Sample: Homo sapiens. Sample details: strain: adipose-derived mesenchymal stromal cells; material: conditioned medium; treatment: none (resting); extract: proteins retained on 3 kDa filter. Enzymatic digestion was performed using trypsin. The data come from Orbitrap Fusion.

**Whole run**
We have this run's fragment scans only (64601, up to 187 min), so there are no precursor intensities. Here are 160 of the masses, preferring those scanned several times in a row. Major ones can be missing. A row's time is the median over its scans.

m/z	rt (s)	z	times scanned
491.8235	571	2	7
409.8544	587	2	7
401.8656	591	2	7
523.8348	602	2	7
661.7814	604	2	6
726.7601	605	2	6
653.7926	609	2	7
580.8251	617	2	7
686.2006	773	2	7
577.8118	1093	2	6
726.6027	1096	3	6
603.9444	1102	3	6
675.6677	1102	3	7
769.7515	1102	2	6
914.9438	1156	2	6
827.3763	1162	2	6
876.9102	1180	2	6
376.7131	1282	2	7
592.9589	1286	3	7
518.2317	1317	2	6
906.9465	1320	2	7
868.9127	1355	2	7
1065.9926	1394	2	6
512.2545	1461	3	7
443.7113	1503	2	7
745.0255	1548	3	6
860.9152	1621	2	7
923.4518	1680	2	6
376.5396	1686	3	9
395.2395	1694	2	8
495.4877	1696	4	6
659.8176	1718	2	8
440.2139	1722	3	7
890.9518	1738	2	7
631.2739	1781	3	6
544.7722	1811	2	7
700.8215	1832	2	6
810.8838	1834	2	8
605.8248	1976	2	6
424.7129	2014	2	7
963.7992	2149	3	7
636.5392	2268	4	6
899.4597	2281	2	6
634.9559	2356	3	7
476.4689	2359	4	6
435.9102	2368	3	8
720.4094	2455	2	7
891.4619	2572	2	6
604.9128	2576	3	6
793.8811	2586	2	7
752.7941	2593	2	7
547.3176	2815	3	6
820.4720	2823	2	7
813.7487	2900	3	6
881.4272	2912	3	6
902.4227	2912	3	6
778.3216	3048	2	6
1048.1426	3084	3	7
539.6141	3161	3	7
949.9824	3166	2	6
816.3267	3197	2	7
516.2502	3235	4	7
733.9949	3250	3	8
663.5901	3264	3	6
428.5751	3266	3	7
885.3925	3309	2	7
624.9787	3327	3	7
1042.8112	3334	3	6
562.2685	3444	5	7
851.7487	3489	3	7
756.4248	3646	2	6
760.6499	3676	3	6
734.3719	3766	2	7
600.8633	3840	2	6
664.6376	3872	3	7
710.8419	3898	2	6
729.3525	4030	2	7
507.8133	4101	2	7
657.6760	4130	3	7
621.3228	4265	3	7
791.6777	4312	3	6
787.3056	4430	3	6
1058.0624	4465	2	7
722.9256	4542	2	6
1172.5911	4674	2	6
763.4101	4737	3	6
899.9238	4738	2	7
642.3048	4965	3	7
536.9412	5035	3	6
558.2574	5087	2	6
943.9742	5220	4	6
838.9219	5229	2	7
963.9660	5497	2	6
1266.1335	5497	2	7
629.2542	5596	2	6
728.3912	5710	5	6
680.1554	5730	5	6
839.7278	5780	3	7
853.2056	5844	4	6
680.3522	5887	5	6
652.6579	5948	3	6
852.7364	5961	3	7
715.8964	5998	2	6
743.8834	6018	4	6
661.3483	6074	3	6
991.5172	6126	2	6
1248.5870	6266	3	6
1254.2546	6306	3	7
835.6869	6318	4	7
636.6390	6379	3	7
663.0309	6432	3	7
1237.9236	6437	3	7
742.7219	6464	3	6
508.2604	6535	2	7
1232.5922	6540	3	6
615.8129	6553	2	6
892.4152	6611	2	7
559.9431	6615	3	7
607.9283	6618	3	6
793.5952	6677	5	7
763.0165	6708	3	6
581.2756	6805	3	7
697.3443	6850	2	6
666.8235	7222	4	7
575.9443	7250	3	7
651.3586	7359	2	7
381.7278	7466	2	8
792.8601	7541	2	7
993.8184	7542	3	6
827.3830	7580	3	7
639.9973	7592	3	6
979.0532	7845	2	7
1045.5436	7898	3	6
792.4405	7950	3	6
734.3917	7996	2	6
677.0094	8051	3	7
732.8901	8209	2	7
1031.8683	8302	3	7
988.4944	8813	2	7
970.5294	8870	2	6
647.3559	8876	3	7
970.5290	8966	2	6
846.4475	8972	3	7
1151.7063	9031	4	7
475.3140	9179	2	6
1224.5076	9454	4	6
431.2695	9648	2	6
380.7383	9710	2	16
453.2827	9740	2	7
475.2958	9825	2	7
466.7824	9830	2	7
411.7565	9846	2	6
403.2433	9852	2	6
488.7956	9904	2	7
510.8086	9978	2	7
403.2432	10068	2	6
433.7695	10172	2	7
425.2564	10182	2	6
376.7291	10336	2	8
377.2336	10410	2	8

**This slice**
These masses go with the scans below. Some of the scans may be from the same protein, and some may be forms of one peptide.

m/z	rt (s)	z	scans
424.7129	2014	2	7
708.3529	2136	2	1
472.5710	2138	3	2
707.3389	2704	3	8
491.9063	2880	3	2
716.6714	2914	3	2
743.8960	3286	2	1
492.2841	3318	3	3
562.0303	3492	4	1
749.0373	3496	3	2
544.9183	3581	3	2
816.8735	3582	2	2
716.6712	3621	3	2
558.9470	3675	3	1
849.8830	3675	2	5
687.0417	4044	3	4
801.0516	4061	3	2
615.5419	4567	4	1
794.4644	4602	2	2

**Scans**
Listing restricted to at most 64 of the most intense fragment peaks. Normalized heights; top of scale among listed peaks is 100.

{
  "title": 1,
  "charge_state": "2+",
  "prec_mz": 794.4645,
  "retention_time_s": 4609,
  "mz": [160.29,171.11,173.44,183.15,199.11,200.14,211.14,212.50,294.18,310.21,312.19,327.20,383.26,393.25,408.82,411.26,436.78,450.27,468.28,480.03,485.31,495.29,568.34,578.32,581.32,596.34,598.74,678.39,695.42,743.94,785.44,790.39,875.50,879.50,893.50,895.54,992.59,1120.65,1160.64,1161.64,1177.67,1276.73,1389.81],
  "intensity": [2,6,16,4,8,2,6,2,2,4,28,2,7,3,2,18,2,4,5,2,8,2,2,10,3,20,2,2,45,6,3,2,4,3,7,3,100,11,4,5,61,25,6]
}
Best hit: TPIVGQPSIPGGPVRL
Reliability: very high
Source protein: Alpha-2-HS-glycoprotein (AHSG, P12763, Bos taurus), a common contaminant
Peak assignments: 695.42: y_7, 895.54: y_9, 992.59: y_10, 1120.65: y_11, 1177.67: y_12, 1276.73: y_13, 1389.81: y_14, 743.94: y_15 2+, 199.11: b_2, 312.19: b_3, 411.26: b_4, 468.28: b_5, 596.34: b_6, 893.50: b_9, 678.39: y_7-NH3, 1160.64: y_12-NH3, 294.18: b_3-H2O, 393.25: b_4-H2O, 450.27: b_5-H2O, 578.32: b_6-H2O, 875.50: b_9-H2O, 171.11: a_2, 383.26: a_4, 183.15: PI-CO internal, 211.14: PI internal, 310.21: PIV internal, 1161.64: y_12-NH3 isotope

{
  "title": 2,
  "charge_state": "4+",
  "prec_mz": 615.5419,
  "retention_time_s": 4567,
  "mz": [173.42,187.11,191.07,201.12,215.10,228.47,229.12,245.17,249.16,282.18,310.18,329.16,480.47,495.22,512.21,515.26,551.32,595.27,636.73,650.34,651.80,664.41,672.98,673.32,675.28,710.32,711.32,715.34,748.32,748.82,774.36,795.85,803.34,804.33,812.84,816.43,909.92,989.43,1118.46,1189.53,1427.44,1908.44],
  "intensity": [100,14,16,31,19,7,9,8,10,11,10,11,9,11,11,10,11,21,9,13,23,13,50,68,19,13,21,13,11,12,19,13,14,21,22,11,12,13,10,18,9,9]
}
Best hit: EVVDPTKC(+58.01)NLLAEK(+58.01)QYGFC(+58.01)K
Reliability: moderate
Source protein: Alpha-2-HS-glycoprotein (AHSG, P12763, Bos taurus), a common contaminant, if the peptide is right
Peak assignments: 512.21: y_4, 675.28: y_5, 803.34: y_6, 989.43: y_7, 495.22: y_7 2+, 1189.53: y_9, 595.27: y_9 2+, 651.80: y_10 2+, 909.92: y_14 2+, 672.98: y_16 3+, 711.32: y_17 3+, 229.12: b_2, 310.18: b_3-H2O, 201.12: a_2, 715.34: PTKC(+58.01)NL internal, 673.32: y_16 3+ isotope

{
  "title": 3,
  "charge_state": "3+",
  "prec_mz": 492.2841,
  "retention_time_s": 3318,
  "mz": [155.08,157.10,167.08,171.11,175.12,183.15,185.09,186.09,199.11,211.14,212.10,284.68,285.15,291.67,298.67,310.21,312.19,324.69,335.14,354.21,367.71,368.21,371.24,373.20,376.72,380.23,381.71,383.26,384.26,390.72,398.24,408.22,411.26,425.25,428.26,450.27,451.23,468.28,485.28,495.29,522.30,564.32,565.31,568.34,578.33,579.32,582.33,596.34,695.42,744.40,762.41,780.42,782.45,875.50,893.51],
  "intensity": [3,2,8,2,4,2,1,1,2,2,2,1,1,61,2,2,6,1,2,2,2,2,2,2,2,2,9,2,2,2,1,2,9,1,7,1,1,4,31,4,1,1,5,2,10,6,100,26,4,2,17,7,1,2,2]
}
Compared with scan 1, the neutral mass is about 113.08 Da lighter. The peaks in common include scan 1's b_2, b_3, b_4, b_5, b_6 and b_9. Shifted by that mass: scan 1's y_7 to 582.33 (y_6 here), y_9 to 782.45 (y_8 here).
Best hit: TPIVGQPSIPGGPVR
Reliability: very high
Source protein: Alpha-2-HS-glycoprotein (AHSG, P12763, Bos taurus), a common contaminant
Peak assignments: 175.12: y_1, 371.24: y_3, 428.26: y_4, 485.28: y_5, 582.33: y_6, 291.67: y_6 2+, 695.42: y_7, 782.45: y_8, 199.11: b_2, 312.19: b_3, 411.26: b_4, 468.28: b_5, 596.34: b_6, 780.42: b_8, 893.51: b_9, 354.21: y_3-NH3, 565.31: y_6-NH3, 450.27: b_5-H2O, 578.33: b_6-H2O, 762.41: b_8-H2O, 875.50: b_9-H2O, 171.11: a_2, 383.26: a_4, 568.34: a_6, 155.08: PG internal, 157.10: VG internal, 167.08: PS-H2O internal, 183.15: PI-CO internal, 185.09: PS internal, 186.09: GQ internal, 211.14: PI internal, 212.10: PGG internal, 285.15: VGQ internal, 310.21: PIV internal, 398.24: IVGQ internal, 408.22: PGGPV internal, 495.29: PIVGQ internal

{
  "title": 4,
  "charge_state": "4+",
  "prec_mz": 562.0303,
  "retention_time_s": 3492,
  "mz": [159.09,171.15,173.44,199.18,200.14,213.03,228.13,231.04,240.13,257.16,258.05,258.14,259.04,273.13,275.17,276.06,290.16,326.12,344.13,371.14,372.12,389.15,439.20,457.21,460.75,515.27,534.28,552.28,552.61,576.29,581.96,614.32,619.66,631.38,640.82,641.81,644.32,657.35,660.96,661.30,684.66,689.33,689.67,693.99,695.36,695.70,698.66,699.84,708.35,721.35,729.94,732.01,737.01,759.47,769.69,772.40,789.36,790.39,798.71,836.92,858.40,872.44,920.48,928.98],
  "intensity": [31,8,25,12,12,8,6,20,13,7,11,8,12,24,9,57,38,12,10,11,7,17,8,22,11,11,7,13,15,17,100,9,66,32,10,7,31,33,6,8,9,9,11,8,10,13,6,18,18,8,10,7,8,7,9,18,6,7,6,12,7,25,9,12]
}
Best hit: C(+58.01)NLLAEKQYGFC(+58.01)KGSVIQK
Reliability: very high
Source protein: Alpha-2-HS-glycoprotein (AHSG, P12763, Bos taurus), a common contaminant
Peak assignments: 275.17: y_2, 631.38: y_6, 759.47: y_7, 920.48: y_8, 460.75: y_8 2+, 534.28: y_9 2+, 644.32: y_11 2+, 708.35: y_12 2+, 772.40: y_13 2+, 515.27: y_13 3+, 836.92: y_14 2+, 872.44: y_15 2+, 581.96: y_15 3+, 928.98: y_16 2+, 619.66: y_16 3+, 657.35: y_17 3+, 695.36: y_18 3+, 276.06: b_2, 389.15: b_3, 257.16: y_2-H2O, 258.14: y_2-NH3, 699.84: y_12-NH3 2+, 258.05: b_2-H2O, 259.04: b_2-NH3, 371.14: b_3-H2O, 372.12: b_3-NH3, 200.14: NL-CO internal, 228.13: NL internal, 695.70: y_18 3+ isotope

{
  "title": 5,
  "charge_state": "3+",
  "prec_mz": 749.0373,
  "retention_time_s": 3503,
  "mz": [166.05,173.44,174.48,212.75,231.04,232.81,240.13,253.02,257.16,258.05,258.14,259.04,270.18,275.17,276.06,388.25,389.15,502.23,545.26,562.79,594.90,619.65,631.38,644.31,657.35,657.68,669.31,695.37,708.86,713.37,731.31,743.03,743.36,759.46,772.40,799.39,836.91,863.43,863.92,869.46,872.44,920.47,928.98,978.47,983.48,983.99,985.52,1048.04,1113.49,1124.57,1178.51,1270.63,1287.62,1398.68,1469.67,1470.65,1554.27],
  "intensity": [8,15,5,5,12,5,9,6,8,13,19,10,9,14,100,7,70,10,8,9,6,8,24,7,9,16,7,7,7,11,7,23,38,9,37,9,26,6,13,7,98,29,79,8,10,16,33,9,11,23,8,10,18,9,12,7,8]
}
Same neutral mass as scan 4, in a different charge state and at about the same time. The peaks in common include scan 4's y_7, y_8, y_13 2+, y_14 2+, y_15 2+, y_16 2+, y_17 3+ and y_18 3+.
Best hit: C(+58.01)NLLAEKQYGFC(+58.01)KGSVIQK
Reliability: very high
Source protein: Alpha-2-HS-glycoprotein (AHSG, P12763, Bos taurus), a common contaminant
Peak assignments: 275.17: y_2, 388.25: y_3, 631.38: y_6, 759.46: y_7, 920.47: y_8, 1124.57: y_10, 562.79: y_10 2+, 1287.62: y_11, 772.40: y_13 2+, 836.91: y_14 2+, 872.44: y_15 2+, 928.98: y_16 2+, 985.52: y_17 2+, 657.35: y_17 3+, 695.37: y_18 3+, 276.06: b_2, 389.15: b_3, 502.23: b_4, 257.16: y_2-H2O, 258.14: y_2-NH3, 1398.68: y_12-NH3, 863.43: y_15-H2O 2+, 863.92: y_15-NH3 2+, 258.05: b_2-H2O, 259.04: b_2-NH3, 743.03: parent-H2O 3+, 743.36: parent-NH3 3+, 657.68: y_17 3+ isotope

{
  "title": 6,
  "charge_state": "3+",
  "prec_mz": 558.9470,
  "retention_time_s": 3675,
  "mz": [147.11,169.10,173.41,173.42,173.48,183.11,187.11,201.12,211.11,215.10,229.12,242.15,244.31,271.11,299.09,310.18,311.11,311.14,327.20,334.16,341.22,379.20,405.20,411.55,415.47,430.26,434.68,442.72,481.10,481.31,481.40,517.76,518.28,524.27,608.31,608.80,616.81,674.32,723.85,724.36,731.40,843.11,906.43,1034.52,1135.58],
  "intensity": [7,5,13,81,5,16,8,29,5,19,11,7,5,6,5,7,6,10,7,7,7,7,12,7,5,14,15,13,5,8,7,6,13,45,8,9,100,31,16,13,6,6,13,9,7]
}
Best hit: no reliable match

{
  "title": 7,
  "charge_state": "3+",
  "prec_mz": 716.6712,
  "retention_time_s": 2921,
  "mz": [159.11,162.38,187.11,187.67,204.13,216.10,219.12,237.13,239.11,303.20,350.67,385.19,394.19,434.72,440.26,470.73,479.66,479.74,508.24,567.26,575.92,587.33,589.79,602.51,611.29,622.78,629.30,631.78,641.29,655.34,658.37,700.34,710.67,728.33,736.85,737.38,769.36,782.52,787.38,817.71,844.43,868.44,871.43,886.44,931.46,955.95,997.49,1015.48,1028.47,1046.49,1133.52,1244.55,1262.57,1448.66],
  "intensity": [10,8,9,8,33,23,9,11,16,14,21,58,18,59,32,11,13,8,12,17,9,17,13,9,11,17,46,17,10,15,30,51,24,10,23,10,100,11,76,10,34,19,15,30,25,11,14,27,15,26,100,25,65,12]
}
Best hit: HTFSGVASVESS(+27.99)SGEAFHVGK
Reliability: moderate
Source protein: Alpha-2-HS-glycoprotein (AHSG, P12763, Bos taurus), a common contaminant, if the peptide is right
Peak assignments: 204.13: y_2, 303.20: y_3, 440.26: y_4, 587.33: y_5, 658.37: y_6, 844.43: y_8, 931.46: y_9, 1046.49: y_10, 1133.52: y_11, 567.26: y_11 2+, 1262.57: y_12, 631.78: y_12 2+, 1448.66: y_14, 239.11: b_2, 629.30: b_6, 700.34: b_7, 350.67: b_7 2+, 787.38: b_8, 394.19: b_8 2+, 886.44: b_9, 1015.48: b_10, 508.24: b_10 2+, 187.11: y_2-NH3, 1028.47: y_10-H2O, 1244.55: y_12-H2O, 622.78: y_12-H2O 2+, 611.29: b_6-H2O, 769.36: b_8-H2O, 385.19: b_8-H2O 2+, 868.44: b_9-H2O, 434.72: b_9-H2O 2+, 710.67: parent-H2O 3+, 237.13: HV internal

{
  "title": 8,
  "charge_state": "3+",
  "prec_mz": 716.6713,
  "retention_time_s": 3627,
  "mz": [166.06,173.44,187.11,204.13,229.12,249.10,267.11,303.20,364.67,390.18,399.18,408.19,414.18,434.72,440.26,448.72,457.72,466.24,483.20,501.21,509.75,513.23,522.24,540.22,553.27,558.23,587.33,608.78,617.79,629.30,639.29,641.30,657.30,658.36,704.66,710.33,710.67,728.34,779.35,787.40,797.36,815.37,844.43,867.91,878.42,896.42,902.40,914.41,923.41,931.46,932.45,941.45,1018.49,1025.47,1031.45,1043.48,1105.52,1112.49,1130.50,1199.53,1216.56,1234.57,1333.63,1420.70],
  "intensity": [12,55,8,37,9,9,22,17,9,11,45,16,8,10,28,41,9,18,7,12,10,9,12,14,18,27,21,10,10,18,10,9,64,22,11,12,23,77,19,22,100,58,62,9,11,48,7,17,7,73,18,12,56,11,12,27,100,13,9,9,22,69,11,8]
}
Best hit: (+27.99)-HTFSGVASVESSSGEAFHVGK
Reliability: low
Lower-ranked matches: HT(+27.99)FSGVASVESSSGEAFHVGK, very low
These differ only in where the modification sits.
Source protein: Alpha-2-HS-glycoprotein (AHSG, P12763, Bos taurus), a common contaminant
Peak assignments for the first candidate: 204.13: y_2, 303.20: y_3, 440.26: y_4, 587.33: y_5, 658.36: y_6, 787.40: y_7, 844.43: y_8, 931.46: y_9, 466.24: y_9 2+, 1018.49: y_10, 509.75: y_10 2+, 1105.52: y_11, 553.27: y_11 2+, 1234.57: y_12, 617.79: y_12 2+, 1333.63: y_13, 867.91: y_18 2+, 941.45: y_19 2+, 166.06: b_1, 267.11: b_2, 414.18: b_3, 501.21: b_4, 558.23: b_5, 657.30: b_6, 728.34: b_7, 364.67: b_7 2+, 815.37: b_8, 408.19: b_8 2+, 457.72: b_9 2+, 1043.48: b_10, 522.24: b_10 2+, 1130.50: b_11, 923.41: b_18 2+, 187.11: y_2-NH3, 1216.56: y_12-H2O, 608.78: y_12-H2O 2+, 932.45: y_19-H2O 2+, 249.10: b_2-H2O, 483.20: b_4-H2O, 540.22: b_5-H2O, 639.29: b_6-H2O, 710.33: b_7-H2O, 797.36: b_8-H2O, 399.18: b_8-H2O 2+, 896.42: b_9-H2O, 448.72: b_9-H2O 2+, 1025.47: b_10-H2O, 513.23: b_10-H2O 2+, 1112.49: b_11-H2O, 1199.53: b_12-H2O, 710.67: parent-H2O 3+, 229.12: VE internal

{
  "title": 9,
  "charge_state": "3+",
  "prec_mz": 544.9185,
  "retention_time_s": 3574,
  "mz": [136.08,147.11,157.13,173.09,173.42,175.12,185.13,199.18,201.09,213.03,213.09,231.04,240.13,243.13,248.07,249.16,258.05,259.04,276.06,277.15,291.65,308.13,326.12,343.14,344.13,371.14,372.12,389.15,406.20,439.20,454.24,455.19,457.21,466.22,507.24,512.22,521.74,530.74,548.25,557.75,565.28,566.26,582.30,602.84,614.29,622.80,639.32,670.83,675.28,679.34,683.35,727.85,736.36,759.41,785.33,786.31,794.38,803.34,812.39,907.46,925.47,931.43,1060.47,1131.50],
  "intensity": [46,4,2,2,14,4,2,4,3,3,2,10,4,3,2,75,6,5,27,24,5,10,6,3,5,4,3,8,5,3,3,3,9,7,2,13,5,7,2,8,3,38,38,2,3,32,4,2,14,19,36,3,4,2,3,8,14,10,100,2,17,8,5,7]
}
Relative to scan 5, this peptide measures about 612.36 Da lighter. The peaks in common include that scan's b_2 and b_3. Shifted by that mass, divided by the ion's charge: that scan's y_10 to 512.22 (y_4 here), y_11 to 675.28 (y_5 here), y_13 2+ to 466.22 (y_7 2+ here), y_14 2+ to 530.74 (y_8 2+ here), y_15 2+ to 566.26 (y_9 2+ here).
Best hit: C(+58.01)NLLAEKQYGFC(+58.01)K
Reliability: very high
Source protein: Alpha-2-HS-glycoprotein (AHSG, P12763, Bos taurus), a common contaminant
Peak assignments: 147.11: y_1, 308.13: y_2, 455.19: y_3, 512.22: y_4, 675.28: y_5, 803.34: y_6, 931.43: y_7, 466.22: y_7 2+, 1060.47: y_8, 530.74: y_8 2+, 1131.50: y_9, 566.26: y_9 2+, 622.80: y_10 2+, 679.34: y_11 2+, 736.36: y_12 2+, 276.06: b_2, 389.15: b_3, 786.31: y_6-NH3, 521.74: y_8-H2O 2+, 557.75: y_9-NH3 2+, 614.29: y_10-NH3 2+, 670.83: y_11-NH3 2+, 727.85: y_12-NH3 2+, 258.05: b_2-H2O, 259.04: b_2-NH3, 371.14: b_3-H2O, 372.12: b_3-NH3, 812.39: b_7-H2O, 248.07: a_2, 157.13: LA-CO internal, 173.09: AE-CO internal, 185.13: LA internal, 201.09: AE internal, 136.08: immonium Y

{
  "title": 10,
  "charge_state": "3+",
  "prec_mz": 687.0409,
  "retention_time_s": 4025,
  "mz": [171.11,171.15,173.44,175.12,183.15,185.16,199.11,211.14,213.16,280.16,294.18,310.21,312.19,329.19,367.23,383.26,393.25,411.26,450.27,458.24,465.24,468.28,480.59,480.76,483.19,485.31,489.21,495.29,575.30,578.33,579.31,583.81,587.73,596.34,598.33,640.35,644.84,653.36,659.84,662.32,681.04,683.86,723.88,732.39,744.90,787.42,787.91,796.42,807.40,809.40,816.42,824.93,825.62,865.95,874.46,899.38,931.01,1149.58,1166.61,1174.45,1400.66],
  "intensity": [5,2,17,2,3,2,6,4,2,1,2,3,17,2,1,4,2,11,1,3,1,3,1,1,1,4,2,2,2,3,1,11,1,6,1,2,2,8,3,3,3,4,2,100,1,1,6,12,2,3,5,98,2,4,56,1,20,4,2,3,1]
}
Compared with scan 1, the neutral mass is about 471.19 Da heavier. Shared peaks include scan 1's b_2, b_3, b_4, b_5 and b_6. Moved by the same mass: scan 1's y_7 to 1166.61 (y_11 here).
Best hit: TPIVGQPSIPGGPVRLC(+58.01)PGR
Reliability: very high
Source protein: Alpha-2-HS-glycoprotein (AHSG, P12763, Bos taurus), a common contaminant
Peak assignments: 175.12: y_1, 329.19: y_3, 1166.61: y_11, 583.81: y_11 2+, 640.35: y_12 2+, 683.86: y_13 2+, 732.39: y_14 2+, 796.42: y_15 2+, 824.93: y_16 2+, 874.46: y_17 2+, 931.01: y_18 2+, 653.36: y_19 3+, 199.11: b_2, 312.19: b_3, 411.26: b_4, 468.28: b_5, 596.34: b_6, 1149.58: y_11-NH3, 723.88: y_14-NH3 2+, 787.42: y_15-H2O 2+, 787.91: y_15-NH3 2+, 816.42: y_16-NH3 2+, 865.95: y_17-NH3 2+, 294.18: b_3-H2O, 393.25: b_4-H2O, 450.27: b_5-H2O, 578.33: b_6-H2O, 579.31: b_6-NH3, 171.11: a_2, 383.26: a_4, 681.04: parent-H2O 3+, 183.15: PI-CO internal, 185.16: IV-CO internal, 211.14: PI internal, 213.16: IV internal, 310.21: PIV internal, 367.23: PIVG internal, 495.29: PIVGQ internal

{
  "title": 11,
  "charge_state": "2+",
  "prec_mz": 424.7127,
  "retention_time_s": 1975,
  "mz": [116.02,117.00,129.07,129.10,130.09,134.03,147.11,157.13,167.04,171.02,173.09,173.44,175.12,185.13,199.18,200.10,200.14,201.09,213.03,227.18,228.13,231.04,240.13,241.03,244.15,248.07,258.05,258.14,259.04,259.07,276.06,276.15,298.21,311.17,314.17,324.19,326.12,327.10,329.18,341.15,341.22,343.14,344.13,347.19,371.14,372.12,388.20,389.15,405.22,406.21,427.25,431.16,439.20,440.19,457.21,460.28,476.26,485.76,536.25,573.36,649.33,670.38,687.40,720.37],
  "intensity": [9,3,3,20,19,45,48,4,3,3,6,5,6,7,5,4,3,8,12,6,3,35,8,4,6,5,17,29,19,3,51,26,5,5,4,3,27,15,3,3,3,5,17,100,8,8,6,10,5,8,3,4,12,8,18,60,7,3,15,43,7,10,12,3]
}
Best hit: C(+58.01)NLLAEK
Reliability: very high
Source protein: Alpha-2-HS-glycoprotein (AHSG, P12763, Bos taurus), a common contaminant
Peak assignments: 147.11: y_1, 276.15: y_2, 347.19: y_3, 460.28: y_4, 573.36: y_5, 687.40: y_6, 276.06: b_2, 129.10: y_1-H2O, 130.09: y_1-NH3, 258.14: y_2-H2O, 329.18: y_3-H2O, 670.38: y_6-NH3, 258.05: b_2-H2O, 259.04: b_2-NH3, 371.14: b_3-H2O, 372.12: b_3-NH3, 134.03: a_1, 248.07: a_2, 157.13: LA-CO internal, 173.09: AE-CO internal, 185.13: LA internal, 199.18: LL-CO internal, 200.14: NL-CO internal, 201.09: AE internal, 227.18: LL internal, 228.13: NL internal, 298.21: LLA internal, 314.17: LAE internal, 341.22: NLL internal, 427.25: LLAE internal
Probably mixed in: AGALC(+58.01)LSR [z=2] - 129.07: b_2, 175.12: y_1, 200.10: b_3, 536.25: y_4, 649.33: y_5, 720.37: y_6

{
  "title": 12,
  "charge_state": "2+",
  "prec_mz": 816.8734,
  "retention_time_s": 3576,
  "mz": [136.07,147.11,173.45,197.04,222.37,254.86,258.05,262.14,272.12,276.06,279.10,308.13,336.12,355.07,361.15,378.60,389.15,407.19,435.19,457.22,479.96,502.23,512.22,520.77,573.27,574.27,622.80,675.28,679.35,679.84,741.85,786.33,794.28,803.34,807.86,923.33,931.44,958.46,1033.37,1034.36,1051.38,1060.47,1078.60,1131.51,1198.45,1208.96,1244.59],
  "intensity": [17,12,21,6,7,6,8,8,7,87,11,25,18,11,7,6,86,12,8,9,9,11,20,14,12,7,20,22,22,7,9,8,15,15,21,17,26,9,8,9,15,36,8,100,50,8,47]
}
The same neutral mass as scan 9, at another charge and at about the same time. The peaks in common include scan 9's y_4, y_5, y_6, y_7, y_8, y_9, y_10 2+ and y_11 2+.
Best hit: C(+58.01)NLLAEKQYGFC(+58.01)K
Reliability: very high
Source protein: Alpha-2-HS-glycoprotein (AHSG, P12763, Bos taurus), a common contaminant
Peak assignments: 147.11: y_1, 308.13: y_2, 512.22: y_4, 675.28: y_5, 803.34: y_6, 931.44: y_7, 1060.47: y_8, 1131.51: y_9, 1244.59: y_10, 622.80: y_10 2+, 679.35: y_11 2+, 276.06: b_2, 389.15: b_3, 502.23: b_4, 573.27: b_5, 958.46: b_8, 258.05: b_2-H2O, 407.19: b_7-NH3 2+, 361.15: a_3, 807.86: parent-H2O 2+, 136.07: immonium Y

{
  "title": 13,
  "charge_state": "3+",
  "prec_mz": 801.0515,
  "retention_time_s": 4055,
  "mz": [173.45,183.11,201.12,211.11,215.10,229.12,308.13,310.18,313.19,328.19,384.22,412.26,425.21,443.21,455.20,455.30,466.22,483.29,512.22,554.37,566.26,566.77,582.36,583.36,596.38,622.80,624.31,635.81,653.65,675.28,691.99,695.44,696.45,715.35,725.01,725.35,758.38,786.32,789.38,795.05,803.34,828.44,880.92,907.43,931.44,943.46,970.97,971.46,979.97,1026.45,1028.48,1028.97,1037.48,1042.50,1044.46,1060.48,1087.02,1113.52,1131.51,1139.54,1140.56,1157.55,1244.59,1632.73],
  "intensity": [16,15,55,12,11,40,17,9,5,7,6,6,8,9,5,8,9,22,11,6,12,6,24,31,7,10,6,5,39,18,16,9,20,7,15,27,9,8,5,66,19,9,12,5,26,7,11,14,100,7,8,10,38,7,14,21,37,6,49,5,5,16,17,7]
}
Compared with scan 9, the neutral mass is about 768.40 Da heavier. Shared peaks include scan 9's y_5, y_6, y_7, y_7 2+, y_8, y_9, y_9 2+ and y_10 2+. Moved by the same mass: scan 9's b_2 to 1044.46 (b_9 here), b_3 to 1157.55 (b_10 here).
Best hit: EVVDPTKC(+58.01)NLLAEKQYGFC(+58.01)K
Reliability: very high
Source protein: Alpha-2-HS-glycoprotein (AHSG, P12763, Bos taurus), a common contaminant
Peak assignments: 308.13: y_2, 455.20: y_3, 512.22: y_4, 675.28: y_5, 803.34: y_6, 931.44: y_7, 466.22: y_7 2+, 1060.48: y_8, 1131.51: y_9, 566.26: y_9 2+, 1244.59: y_10, 622.80: y_10 2+, 1632.73: y_13, 880.92: y_14 2+, 979.97: y_16 2+, 1037.48: y_17 2+, 691.99: y_17 3+, 1087.02: y_18 2+, 725.01: y_18 3+, 229.12: b_2, 328.19: b_3, 443.21: b_4, 1044.46: b_9, 1157.55: b_10, 786.32: y_6-NH3, 970.97: y_16-H2O 2+, 971.46: y_16-NH3 2+, 1028.48: y_17-H2O 2+, 1028.97: y_17-NH3 2+, 211.11: b_2-H2O, 310.18: b_3-H2O, 425.21: b_4-H2O, 1026.45: b_9-H2O, 1139.54: b_10-H2O, 201.12: a_2, 795.05: parent-H2O 3+, 215.10: VD internal, 412.26: NLLA internal, 715.35: PTKC(+58.01)NL internal, 725.35: y_18 3+ isotope

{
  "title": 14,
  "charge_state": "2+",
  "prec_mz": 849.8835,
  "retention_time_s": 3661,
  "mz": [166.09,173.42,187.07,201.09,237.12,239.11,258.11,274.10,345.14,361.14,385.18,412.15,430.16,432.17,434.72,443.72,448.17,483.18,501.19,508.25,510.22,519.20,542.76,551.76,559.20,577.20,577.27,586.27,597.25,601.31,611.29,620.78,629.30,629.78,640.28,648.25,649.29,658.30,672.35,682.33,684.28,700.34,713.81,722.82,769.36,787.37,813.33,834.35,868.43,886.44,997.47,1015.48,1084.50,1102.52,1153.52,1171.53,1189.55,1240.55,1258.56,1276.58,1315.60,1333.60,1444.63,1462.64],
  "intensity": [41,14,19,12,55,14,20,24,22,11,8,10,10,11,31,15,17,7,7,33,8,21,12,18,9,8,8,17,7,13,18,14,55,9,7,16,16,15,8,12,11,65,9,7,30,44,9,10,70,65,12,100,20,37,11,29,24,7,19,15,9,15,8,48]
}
Best hit: HTFSGVASVESSSGEAF
Reliability: very high
Source protein: Alpha-2-HS-glycoprotein (AHSG, P12763, Bos taurus), a common contaminant
Peak assignments: 166.09: y_1, 237.12: y_2, 510.22: y_5, 597.25: y_6, 684.28: y_7, 813.33: y_8, 239.11: b_2, 629.30: b_6, 700.34: b_7, 787.37: b_8, 886.44: b_9, 443.72: b_9 2+, 1015.48: b_10, 508.25: b_10 2+, 1102.52: b_11, 551.76: b_11 2+, 1189.55: b_12, 1276.58: b_13, 1333.60: b_14, 1462.64: b_15, 611.29: b_6-H2O, 682.33: b_7-H2O, 769.36: b_8-H2O, 385.18: b_8-H2O 2+, 868.43: b_9-H2O, 434.72: b_9-H2O 2+, 997.47: b_10-H2O, 1084.50: b_11-H2O, 542.76: b_11-H2O 2+, 1171.53: b_12-H2O, 586.27: b_12-H2O 2+, 1258.56: b_13-H2O, 629.78: b_13-H2O 2+, 1315.60: b_14-H2O, 658.30: b_14-H2O 2+, 1444.63: b_15-H2O, 722.82: b_15-H2O 2+, 601.31: a_6, 672.35: a_7, 187.07: GE internal, 201.09: EA internal, 258.11: GEA internal, 274.10: SGE internal, 345.14: SGEA internal, 361.14: SSGE internal

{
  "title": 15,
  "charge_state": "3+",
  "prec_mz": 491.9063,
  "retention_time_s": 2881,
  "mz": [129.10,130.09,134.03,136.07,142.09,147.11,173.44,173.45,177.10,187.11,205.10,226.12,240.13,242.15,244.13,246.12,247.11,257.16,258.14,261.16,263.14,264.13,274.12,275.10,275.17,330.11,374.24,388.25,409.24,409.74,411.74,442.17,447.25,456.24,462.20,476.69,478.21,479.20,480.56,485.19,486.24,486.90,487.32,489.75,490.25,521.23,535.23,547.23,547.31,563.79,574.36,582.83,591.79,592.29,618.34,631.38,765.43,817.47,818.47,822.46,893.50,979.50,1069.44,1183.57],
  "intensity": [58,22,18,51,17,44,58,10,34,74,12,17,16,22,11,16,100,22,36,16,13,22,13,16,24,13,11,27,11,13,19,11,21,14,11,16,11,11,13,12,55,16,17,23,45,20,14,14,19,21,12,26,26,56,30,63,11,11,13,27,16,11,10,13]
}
Compared with scan 5, this peptide measures about 771.39 Da lighter. Shared peaks include scan 5's y_2, y_3 and y_6.
Best hit: QYGFC(+58.01)K(+58.01)GSVIQK
Reliability: moderate
Source protein: Alpha-2-HS-glycoprotein (AHSG, P12763, Bos taurus), a common contaminant, if the peptide is right
Peak assignments: 147.11: y_1, 275.17: y_2, 388.25: y_3, 487.32: y_4, 574.36: y_5, 631.38: y_6, 817.47: y_7, 409.24: y_7 2+, 489.75: y_8 2+, 591.79: y_10 2+, 129.10: y_1-H2O, 130.09: y_1-NH3, 257.16: y_2-H2O, 258.14: y_2-NH3, 274.12: b_2-H2O, 275.10: b_2-NH3, 478.21: b_4-H2O, 485.19: b_8-H2O 2+, 264.13: a_2, 226.12: GSV-H2O internal, 244.13: GSV internal, 136.07: immonium Y

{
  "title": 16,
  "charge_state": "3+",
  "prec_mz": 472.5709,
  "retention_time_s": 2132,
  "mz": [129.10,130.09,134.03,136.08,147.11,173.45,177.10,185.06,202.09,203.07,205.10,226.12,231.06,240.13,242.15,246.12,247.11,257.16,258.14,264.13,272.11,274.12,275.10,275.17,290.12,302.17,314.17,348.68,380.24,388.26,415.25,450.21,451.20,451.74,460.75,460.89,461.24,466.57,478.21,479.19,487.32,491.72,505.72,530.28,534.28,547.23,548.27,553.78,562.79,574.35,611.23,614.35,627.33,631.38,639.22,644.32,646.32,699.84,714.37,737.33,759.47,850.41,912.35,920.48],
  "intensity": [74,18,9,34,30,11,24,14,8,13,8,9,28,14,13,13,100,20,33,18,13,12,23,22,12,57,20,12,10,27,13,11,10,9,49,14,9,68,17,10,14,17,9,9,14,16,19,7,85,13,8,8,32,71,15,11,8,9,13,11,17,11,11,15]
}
Compared with scan 5, the neutral mass is about 829.40 Da lighter. The peaks in common include that scan's y_2, y_3, y_6, y_7, y_8 and y_10 2+.
Best hit: QYGFC(+58.01)KGSVIQK
Reliability: very high
Source protein: Alpha-2-HS-glycoprotein (AHSG, P12763, Bos taurus), a common contaminant
Peak assignments: 147.11: y_1, 275.17: y_2, 388.26: y_3, 487.32: y_4, 574.35: y_5, 631.38: y_6, 759.47: y_7, 380.24: y_7 2+, 920.48: y_8, 460.75: y_8 2+, 534.28: y_9 2+, 562.79: y_10 2+, 644.32: y_11 2+, 129.10: y_1-H2O, 130.09: y_1-NH3, 257.16: y_2-H2O, 258.14: y_2-NH3, 614.35: y_6-NH3, 451.74: y_8-H2O 2+, 553.78: y_10-H2O 2+, 274.12: b_2-H2O, 275.10: b_2-NH3, 478.21: b_4-H2O, 479.19: b_4-NH3, 639.22: b_5-H2O, 912.35: b_8-NH3, 505.72: b_9-H2O 2+, 264.13: a_2, 466.57: parent-H2O 3+, 177.10: GF-CO internal, 205.10: GF internal, 242.15: IQ internal, 290.12: C(+58.01)K internal, 136.08: immonium Y

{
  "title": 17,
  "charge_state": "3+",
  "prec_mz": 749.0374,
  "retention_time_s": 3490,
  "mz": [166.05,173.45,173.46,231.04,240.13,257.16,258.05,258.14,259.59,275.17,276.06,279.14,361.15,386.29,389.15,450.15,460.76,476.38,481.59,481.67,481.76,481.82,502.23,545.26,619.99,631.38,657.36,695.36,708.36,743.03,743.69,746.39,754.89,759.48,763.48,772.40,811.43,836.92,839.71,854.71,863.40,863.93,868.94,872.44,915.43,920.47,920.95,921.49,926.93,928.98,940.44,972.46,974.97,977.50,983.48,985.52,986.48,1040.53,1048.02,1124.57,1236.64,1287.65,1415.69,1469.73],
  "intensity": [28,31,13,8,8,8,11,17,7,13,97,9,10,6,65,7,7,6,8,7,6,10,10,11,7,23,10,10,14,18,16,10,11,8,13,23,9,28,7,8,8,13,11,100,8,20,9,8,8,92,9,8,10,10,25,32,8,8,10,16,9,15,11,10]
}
The same precursor as scan 5 and at about the same time. The peaks in common include that scan's y_10, y_11, y_13 2+, y_14 2+, y_15 2+, y_16 2+, y_17 2+ and y_18 3+.
Best hit: C(+58.01)NLLAEKQYGFC(+58.01)KGSVIQK
Reliability: very high
Source protein: Alpha-2-HS-glycoprotein (AHSG, P12763, Bos taurus), a common contaminant
Peak assignments: 275.17: y_2, 631.38: y_6, 759.48: y_7, 920.47: y_8, 1124.57: y_10, 1287.65: y_11, 1415.69: y_12, 708.36: y_12 2+, 772.40: y_13 2+, 836.92: y_14 2+, 872.44: y_15 2+, 928.98: y_16 2+, 985.52: y_17 2+, 695.36: y_18 3+, 276.06: b_2, 389.15: b_3, 502.23: b_4, 257.16: y_2-H2O, 258.14: y_2-NH3, 863.93: y_15-NH3 2+, 258.05: b_2-H2O, 940.44: b_8-H2O, 361.15: a_3, 743.03: parent-H2O 3+

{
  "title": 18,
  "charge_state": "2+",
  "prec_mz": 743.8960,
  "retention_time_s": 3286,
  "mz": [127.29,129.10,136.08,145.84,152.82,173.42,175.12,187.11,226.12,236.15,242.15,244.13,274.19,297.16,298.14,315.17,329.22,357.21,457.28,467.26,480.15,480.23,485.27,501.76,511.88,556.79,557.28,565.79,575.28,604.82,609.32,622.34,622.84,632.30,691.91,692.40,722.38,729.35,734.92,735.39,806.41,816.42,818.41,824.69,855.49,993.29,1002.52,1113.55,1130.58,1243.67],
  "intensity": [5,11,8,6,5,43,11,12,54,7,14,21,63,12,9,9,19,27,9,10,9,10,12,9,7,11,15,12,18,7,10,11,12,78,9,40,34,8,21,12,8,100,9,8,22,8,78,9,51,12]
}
Best hit: GSVIQK(+58.01)ALGGEDVR
Reliability: moderate
Source protein: Alpha-2-HS-glycoprotein (AHSG, P12763, Bos taurus), a common contaminant, if the peptide is right
Peak assignments: 175.12: y_1, 274.19: y_2, 575.28: y_5, 632.30: y_6, 816.42: y_8, 1002.52: y_9, 501.76: y_9 2+, 1130.58: y_10, 565.79: y_10 2+, 1243.67: y_11, 622.34: y_11 2+, 244.13: b_3, 357.21: b_4, 485.27: b_5, 855.49: b_8, 1113.55: y_10-NH3, 556.79: y_10-H2O 2+, 557.28: y_10-NH3 2+, 226.12: b_3-H2O, 467.26: b_5-H2O, 329.22: a_4, 457.28: a_5, 735.39: parent-NH3 2+, 187.11: SV internal, 242.15: IQ internal, 315.17: QK(+58.01) internal, 622.84: y_11 2+ isotope

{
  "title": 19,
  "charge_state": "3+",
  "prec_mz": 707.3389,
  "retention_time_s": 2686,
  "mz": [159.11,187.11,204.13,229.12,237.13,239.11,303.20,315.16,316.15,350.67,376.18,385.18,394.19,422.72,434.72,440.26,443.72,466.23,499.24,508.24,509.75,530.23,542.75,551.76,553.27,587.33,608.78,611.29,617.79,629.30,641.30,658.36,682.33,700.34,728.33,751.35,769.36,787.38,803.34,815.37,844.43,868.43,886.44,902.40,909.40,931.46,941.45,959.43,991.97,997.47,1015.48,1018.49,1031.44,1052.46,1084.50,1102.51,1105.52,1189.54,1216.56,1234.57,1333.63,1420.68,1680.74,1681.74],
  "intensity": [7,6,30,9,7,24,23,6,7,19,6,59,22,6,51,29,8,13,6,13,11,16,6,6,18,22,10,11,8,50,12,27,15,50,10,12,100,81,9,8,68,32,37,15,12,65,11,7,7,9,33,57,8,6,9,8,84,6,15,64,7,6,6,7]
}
Compared with scan 14, the neutral mass is about 421.24 Da heavier. Recurring here: that scan's b_8, b_9, b_9 2+, b_10, b_10 2+, b_11, b_11 2+ and b_12. Moved by the same mass: scan 14's y_1 to 587.33 (y_5 here), y_2 to 658.36 (y_6 here), y_5 to 931.46 (y_9 here), y_6 to 1018.49 (y_10 here), y_7 to 1105.52 (y_11 here).
Best hit: HTFSGVASVESSSGEAFHVGK
Reliability: very high
Source protein: Alpha-2-HS-glycoprotein (AHSG, P12763, Bos taurus), a common contaminant
Peak assignments: 204.13: y_2, 303.20: y_3, 440.26: y_4, 587.33: y_5, 658.36: y_6, 844.43: y_8, 422.72: y_8 2+, 931.46: y_9, 466.23: y_9 2+, 1018.49: y_10, 509.75: y_10 2+, 1105.52: y_11, 553.27: y_11 2+, 1234.57: y_12, 617.79: y_12 2+, 1420.68: y_14, 941.45: y_19 2+, 991.97: y_20 2+, 239.11: b_2, 530.23: b_5, 629.30: b_6, 315.16: b_6 2+, 700.34: b_7, 350.67: b_7 2+, 787.38: b_8, 394.19: b_8 2+, 886.44: b_9, 443.72: b_9 2+, 1015.48: b_10, 508.24: b_10 2+, 1102.51: b_11, 551.76: b_11 2+, 1189.54: b_12, 1680.74: b_17, 909.40: b_18 2+, 187.11: y_2-NH3, 1216.56: y_12-H2O, 608.78: y_12-H2O 2+, 611.29: b_6-H2O, 682.33: b_7-H2O, 769.36: b_8-H2O, 385.18: b_8-H2O 2+, 868.43: b_9-H2O, 434.72: b_9-H2O 2+, 997.47: b_10-H2O, 499.24: b_10-H2O 2+, 1084.50: b_11-H2O, 542.75: b_11-H2O 2+, 229.12: VE internal, 237.13: HV internal, 316.15: SVE internal, 1681.74: b_17 isotope

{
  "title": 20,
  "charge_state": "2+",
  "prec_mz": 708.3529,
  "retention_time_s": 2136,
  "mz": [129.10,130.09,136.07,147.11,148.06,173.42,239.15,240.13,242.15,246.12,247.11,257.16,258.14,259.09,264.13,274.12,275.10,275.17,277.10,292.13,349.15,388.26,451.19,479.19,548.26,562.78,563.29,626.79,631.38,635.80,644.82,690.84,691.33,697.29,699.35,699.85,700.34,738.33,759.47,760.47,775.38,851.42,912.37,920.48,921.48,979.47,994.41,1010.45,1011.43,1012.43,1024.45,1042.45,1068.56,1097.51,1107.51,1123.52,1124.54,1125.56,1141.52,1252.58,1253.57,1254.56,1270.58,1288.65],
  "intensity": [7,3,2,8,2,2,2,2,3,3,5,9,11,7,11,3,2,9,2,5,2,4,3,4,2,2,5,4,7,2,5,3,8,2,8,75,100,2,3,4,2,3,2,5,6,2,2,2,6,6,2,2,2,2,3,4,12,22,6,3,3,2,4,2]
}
The same neutral mass as scan 16, at another charge and at about the same time. Recurring here: scan 16's y_1, y_2, y_3, y_6, y_7, y_8 and y_10 2+.
Best hit: QYGFC(+58.01)KGSVIQK
Reliability: very high
Source protein: Alpha-2-HS-glycoprotein (AHSG, P12763, Bos taurus), a common contaminant
Peak assignments: 147.11: y_1, 275.17: y_2, 388.26: y_3, 631.38: y_6, 759.47: y_7, 920.48: y_8, 562.78: y_10 2+, 292.13: b_2, 349.15: b_3, 1141.52: b_10, 129.10: y_1-H2O, 130.09: y_1-NH3, 257.16: y_2-H2O, 258.14: y_2-NH3, 635.80: y_11-NH3 2+, 274.12: b_2-H2O, 275.10: b_2-NH3, 479.19: b_4-NH3, 1010.45: b_9-H2O, 1011.43: b_9-NH3, 1123.52: b_10-H2O, 626.79: b_11-NH3 2+, 264.13: a_2, 699.35: parent-H2O 2+, 699.85: parent-NH3 2+, 242.15: IQ internal, 136.07: immonium Y, 700.34: parent-NH3 2+ isotope, 921.48: y_8 isotope, 1012.43: b_9-NH3 isotope

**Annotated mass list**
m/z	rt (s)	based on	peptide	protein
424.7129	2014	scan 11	C(+58.01)NLLAEK	AHSG of Bos taurus, a contaminant
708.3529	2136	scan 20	QYGFC(+58.01)KGSVIQK	AHSG of Bos taurus, a contaminant
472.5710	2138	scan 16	QYGFC(+58.01)KGSVIQK	AHSG of Bos taurus, a contaminant
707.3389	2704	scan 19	HTFSGVASVESSSGEAFHVGK	AHSG of Bos taurus, a contaminant
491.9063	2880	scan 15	QYGFC(+58.01)K(+58.01)GSVIQK (uncertain)	AHSG of Bos taurus, a contaminant, if the peptide is right
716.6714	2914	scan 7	HTFSGVASVESS(+27.99)SGEAFHVGK (uncertain)	AHSG of Bos taurus, a contaminant, if the peptide is right
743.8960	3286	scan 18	GSVIQK(+58.01)ALGGEDVR (uncertain)	AHSG of Bos taurus, a contaminant, if the peptide is right
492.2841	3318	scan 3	TPIVGQPSIPGGPVR	AHSG of Bos taurus, a contaminant
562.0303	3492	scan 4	C(+58.01)NLLAEKQYGFC(+58.01)KGSVIQK	AHSG of Bos taurus, a contaminant
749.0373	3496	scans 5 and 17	C(+58.01)NLLAEKQYGFC(+58.01)KGSVIQK	AHSG of Bos taurus, a contaminant
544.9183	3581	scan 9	C(+58.01)NLLAEKQYGFC(+58.01)K	AHSG of Bos taurus, a contaminant
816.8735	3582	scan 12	C(+58.01)NLLAEKQYGFC(+58.01)K	AHSG of Bos taurus, a contaminant
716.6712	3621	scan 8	(+27.99)-HTFSGVASVESSSGEAFHVGK (site uncertain)	AHSG of Bos taurus, a contaminant
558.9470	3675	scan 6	unknown	-
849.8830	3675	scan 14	HTFSGVASVESSSGEAF	AHSG of Bos taurus, a contaminant
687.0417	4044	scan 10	TPIVGQPSIPGGPVRLC(+58.01)PGR	AHSG of Bos taurus, a contaminant
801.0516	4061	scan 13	EVVDPTKC(+58.01)NLLAEKQYGFC(+58.01)K	AHSG of Bos taurus, a contaminant
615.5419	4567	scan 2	EVVDPTKC(+58.01)NLLAEK(+58.01)QYGFC(+58.01)K (uncertain)	AHSG of Bos taurus, a contaminant, if the peptide is right
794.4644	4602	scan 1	TPIVGQPSIPGGPVRL	AHSG of Bos taurus, a contaminant

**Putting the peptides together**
- Scans 1, 3, 4, 5, 8, 9, 10, 11, 12, 13, 14, 16, 17, 19 and 20: 10 peptides of Alpha-2-HS-glycoprotein (AHSG, P12763, Bos taurus), a common contaminant. These scans cover residues 212-237 and 313-353 of its 359 residues. Scans 2, 7, 15 and 18 may belong here too.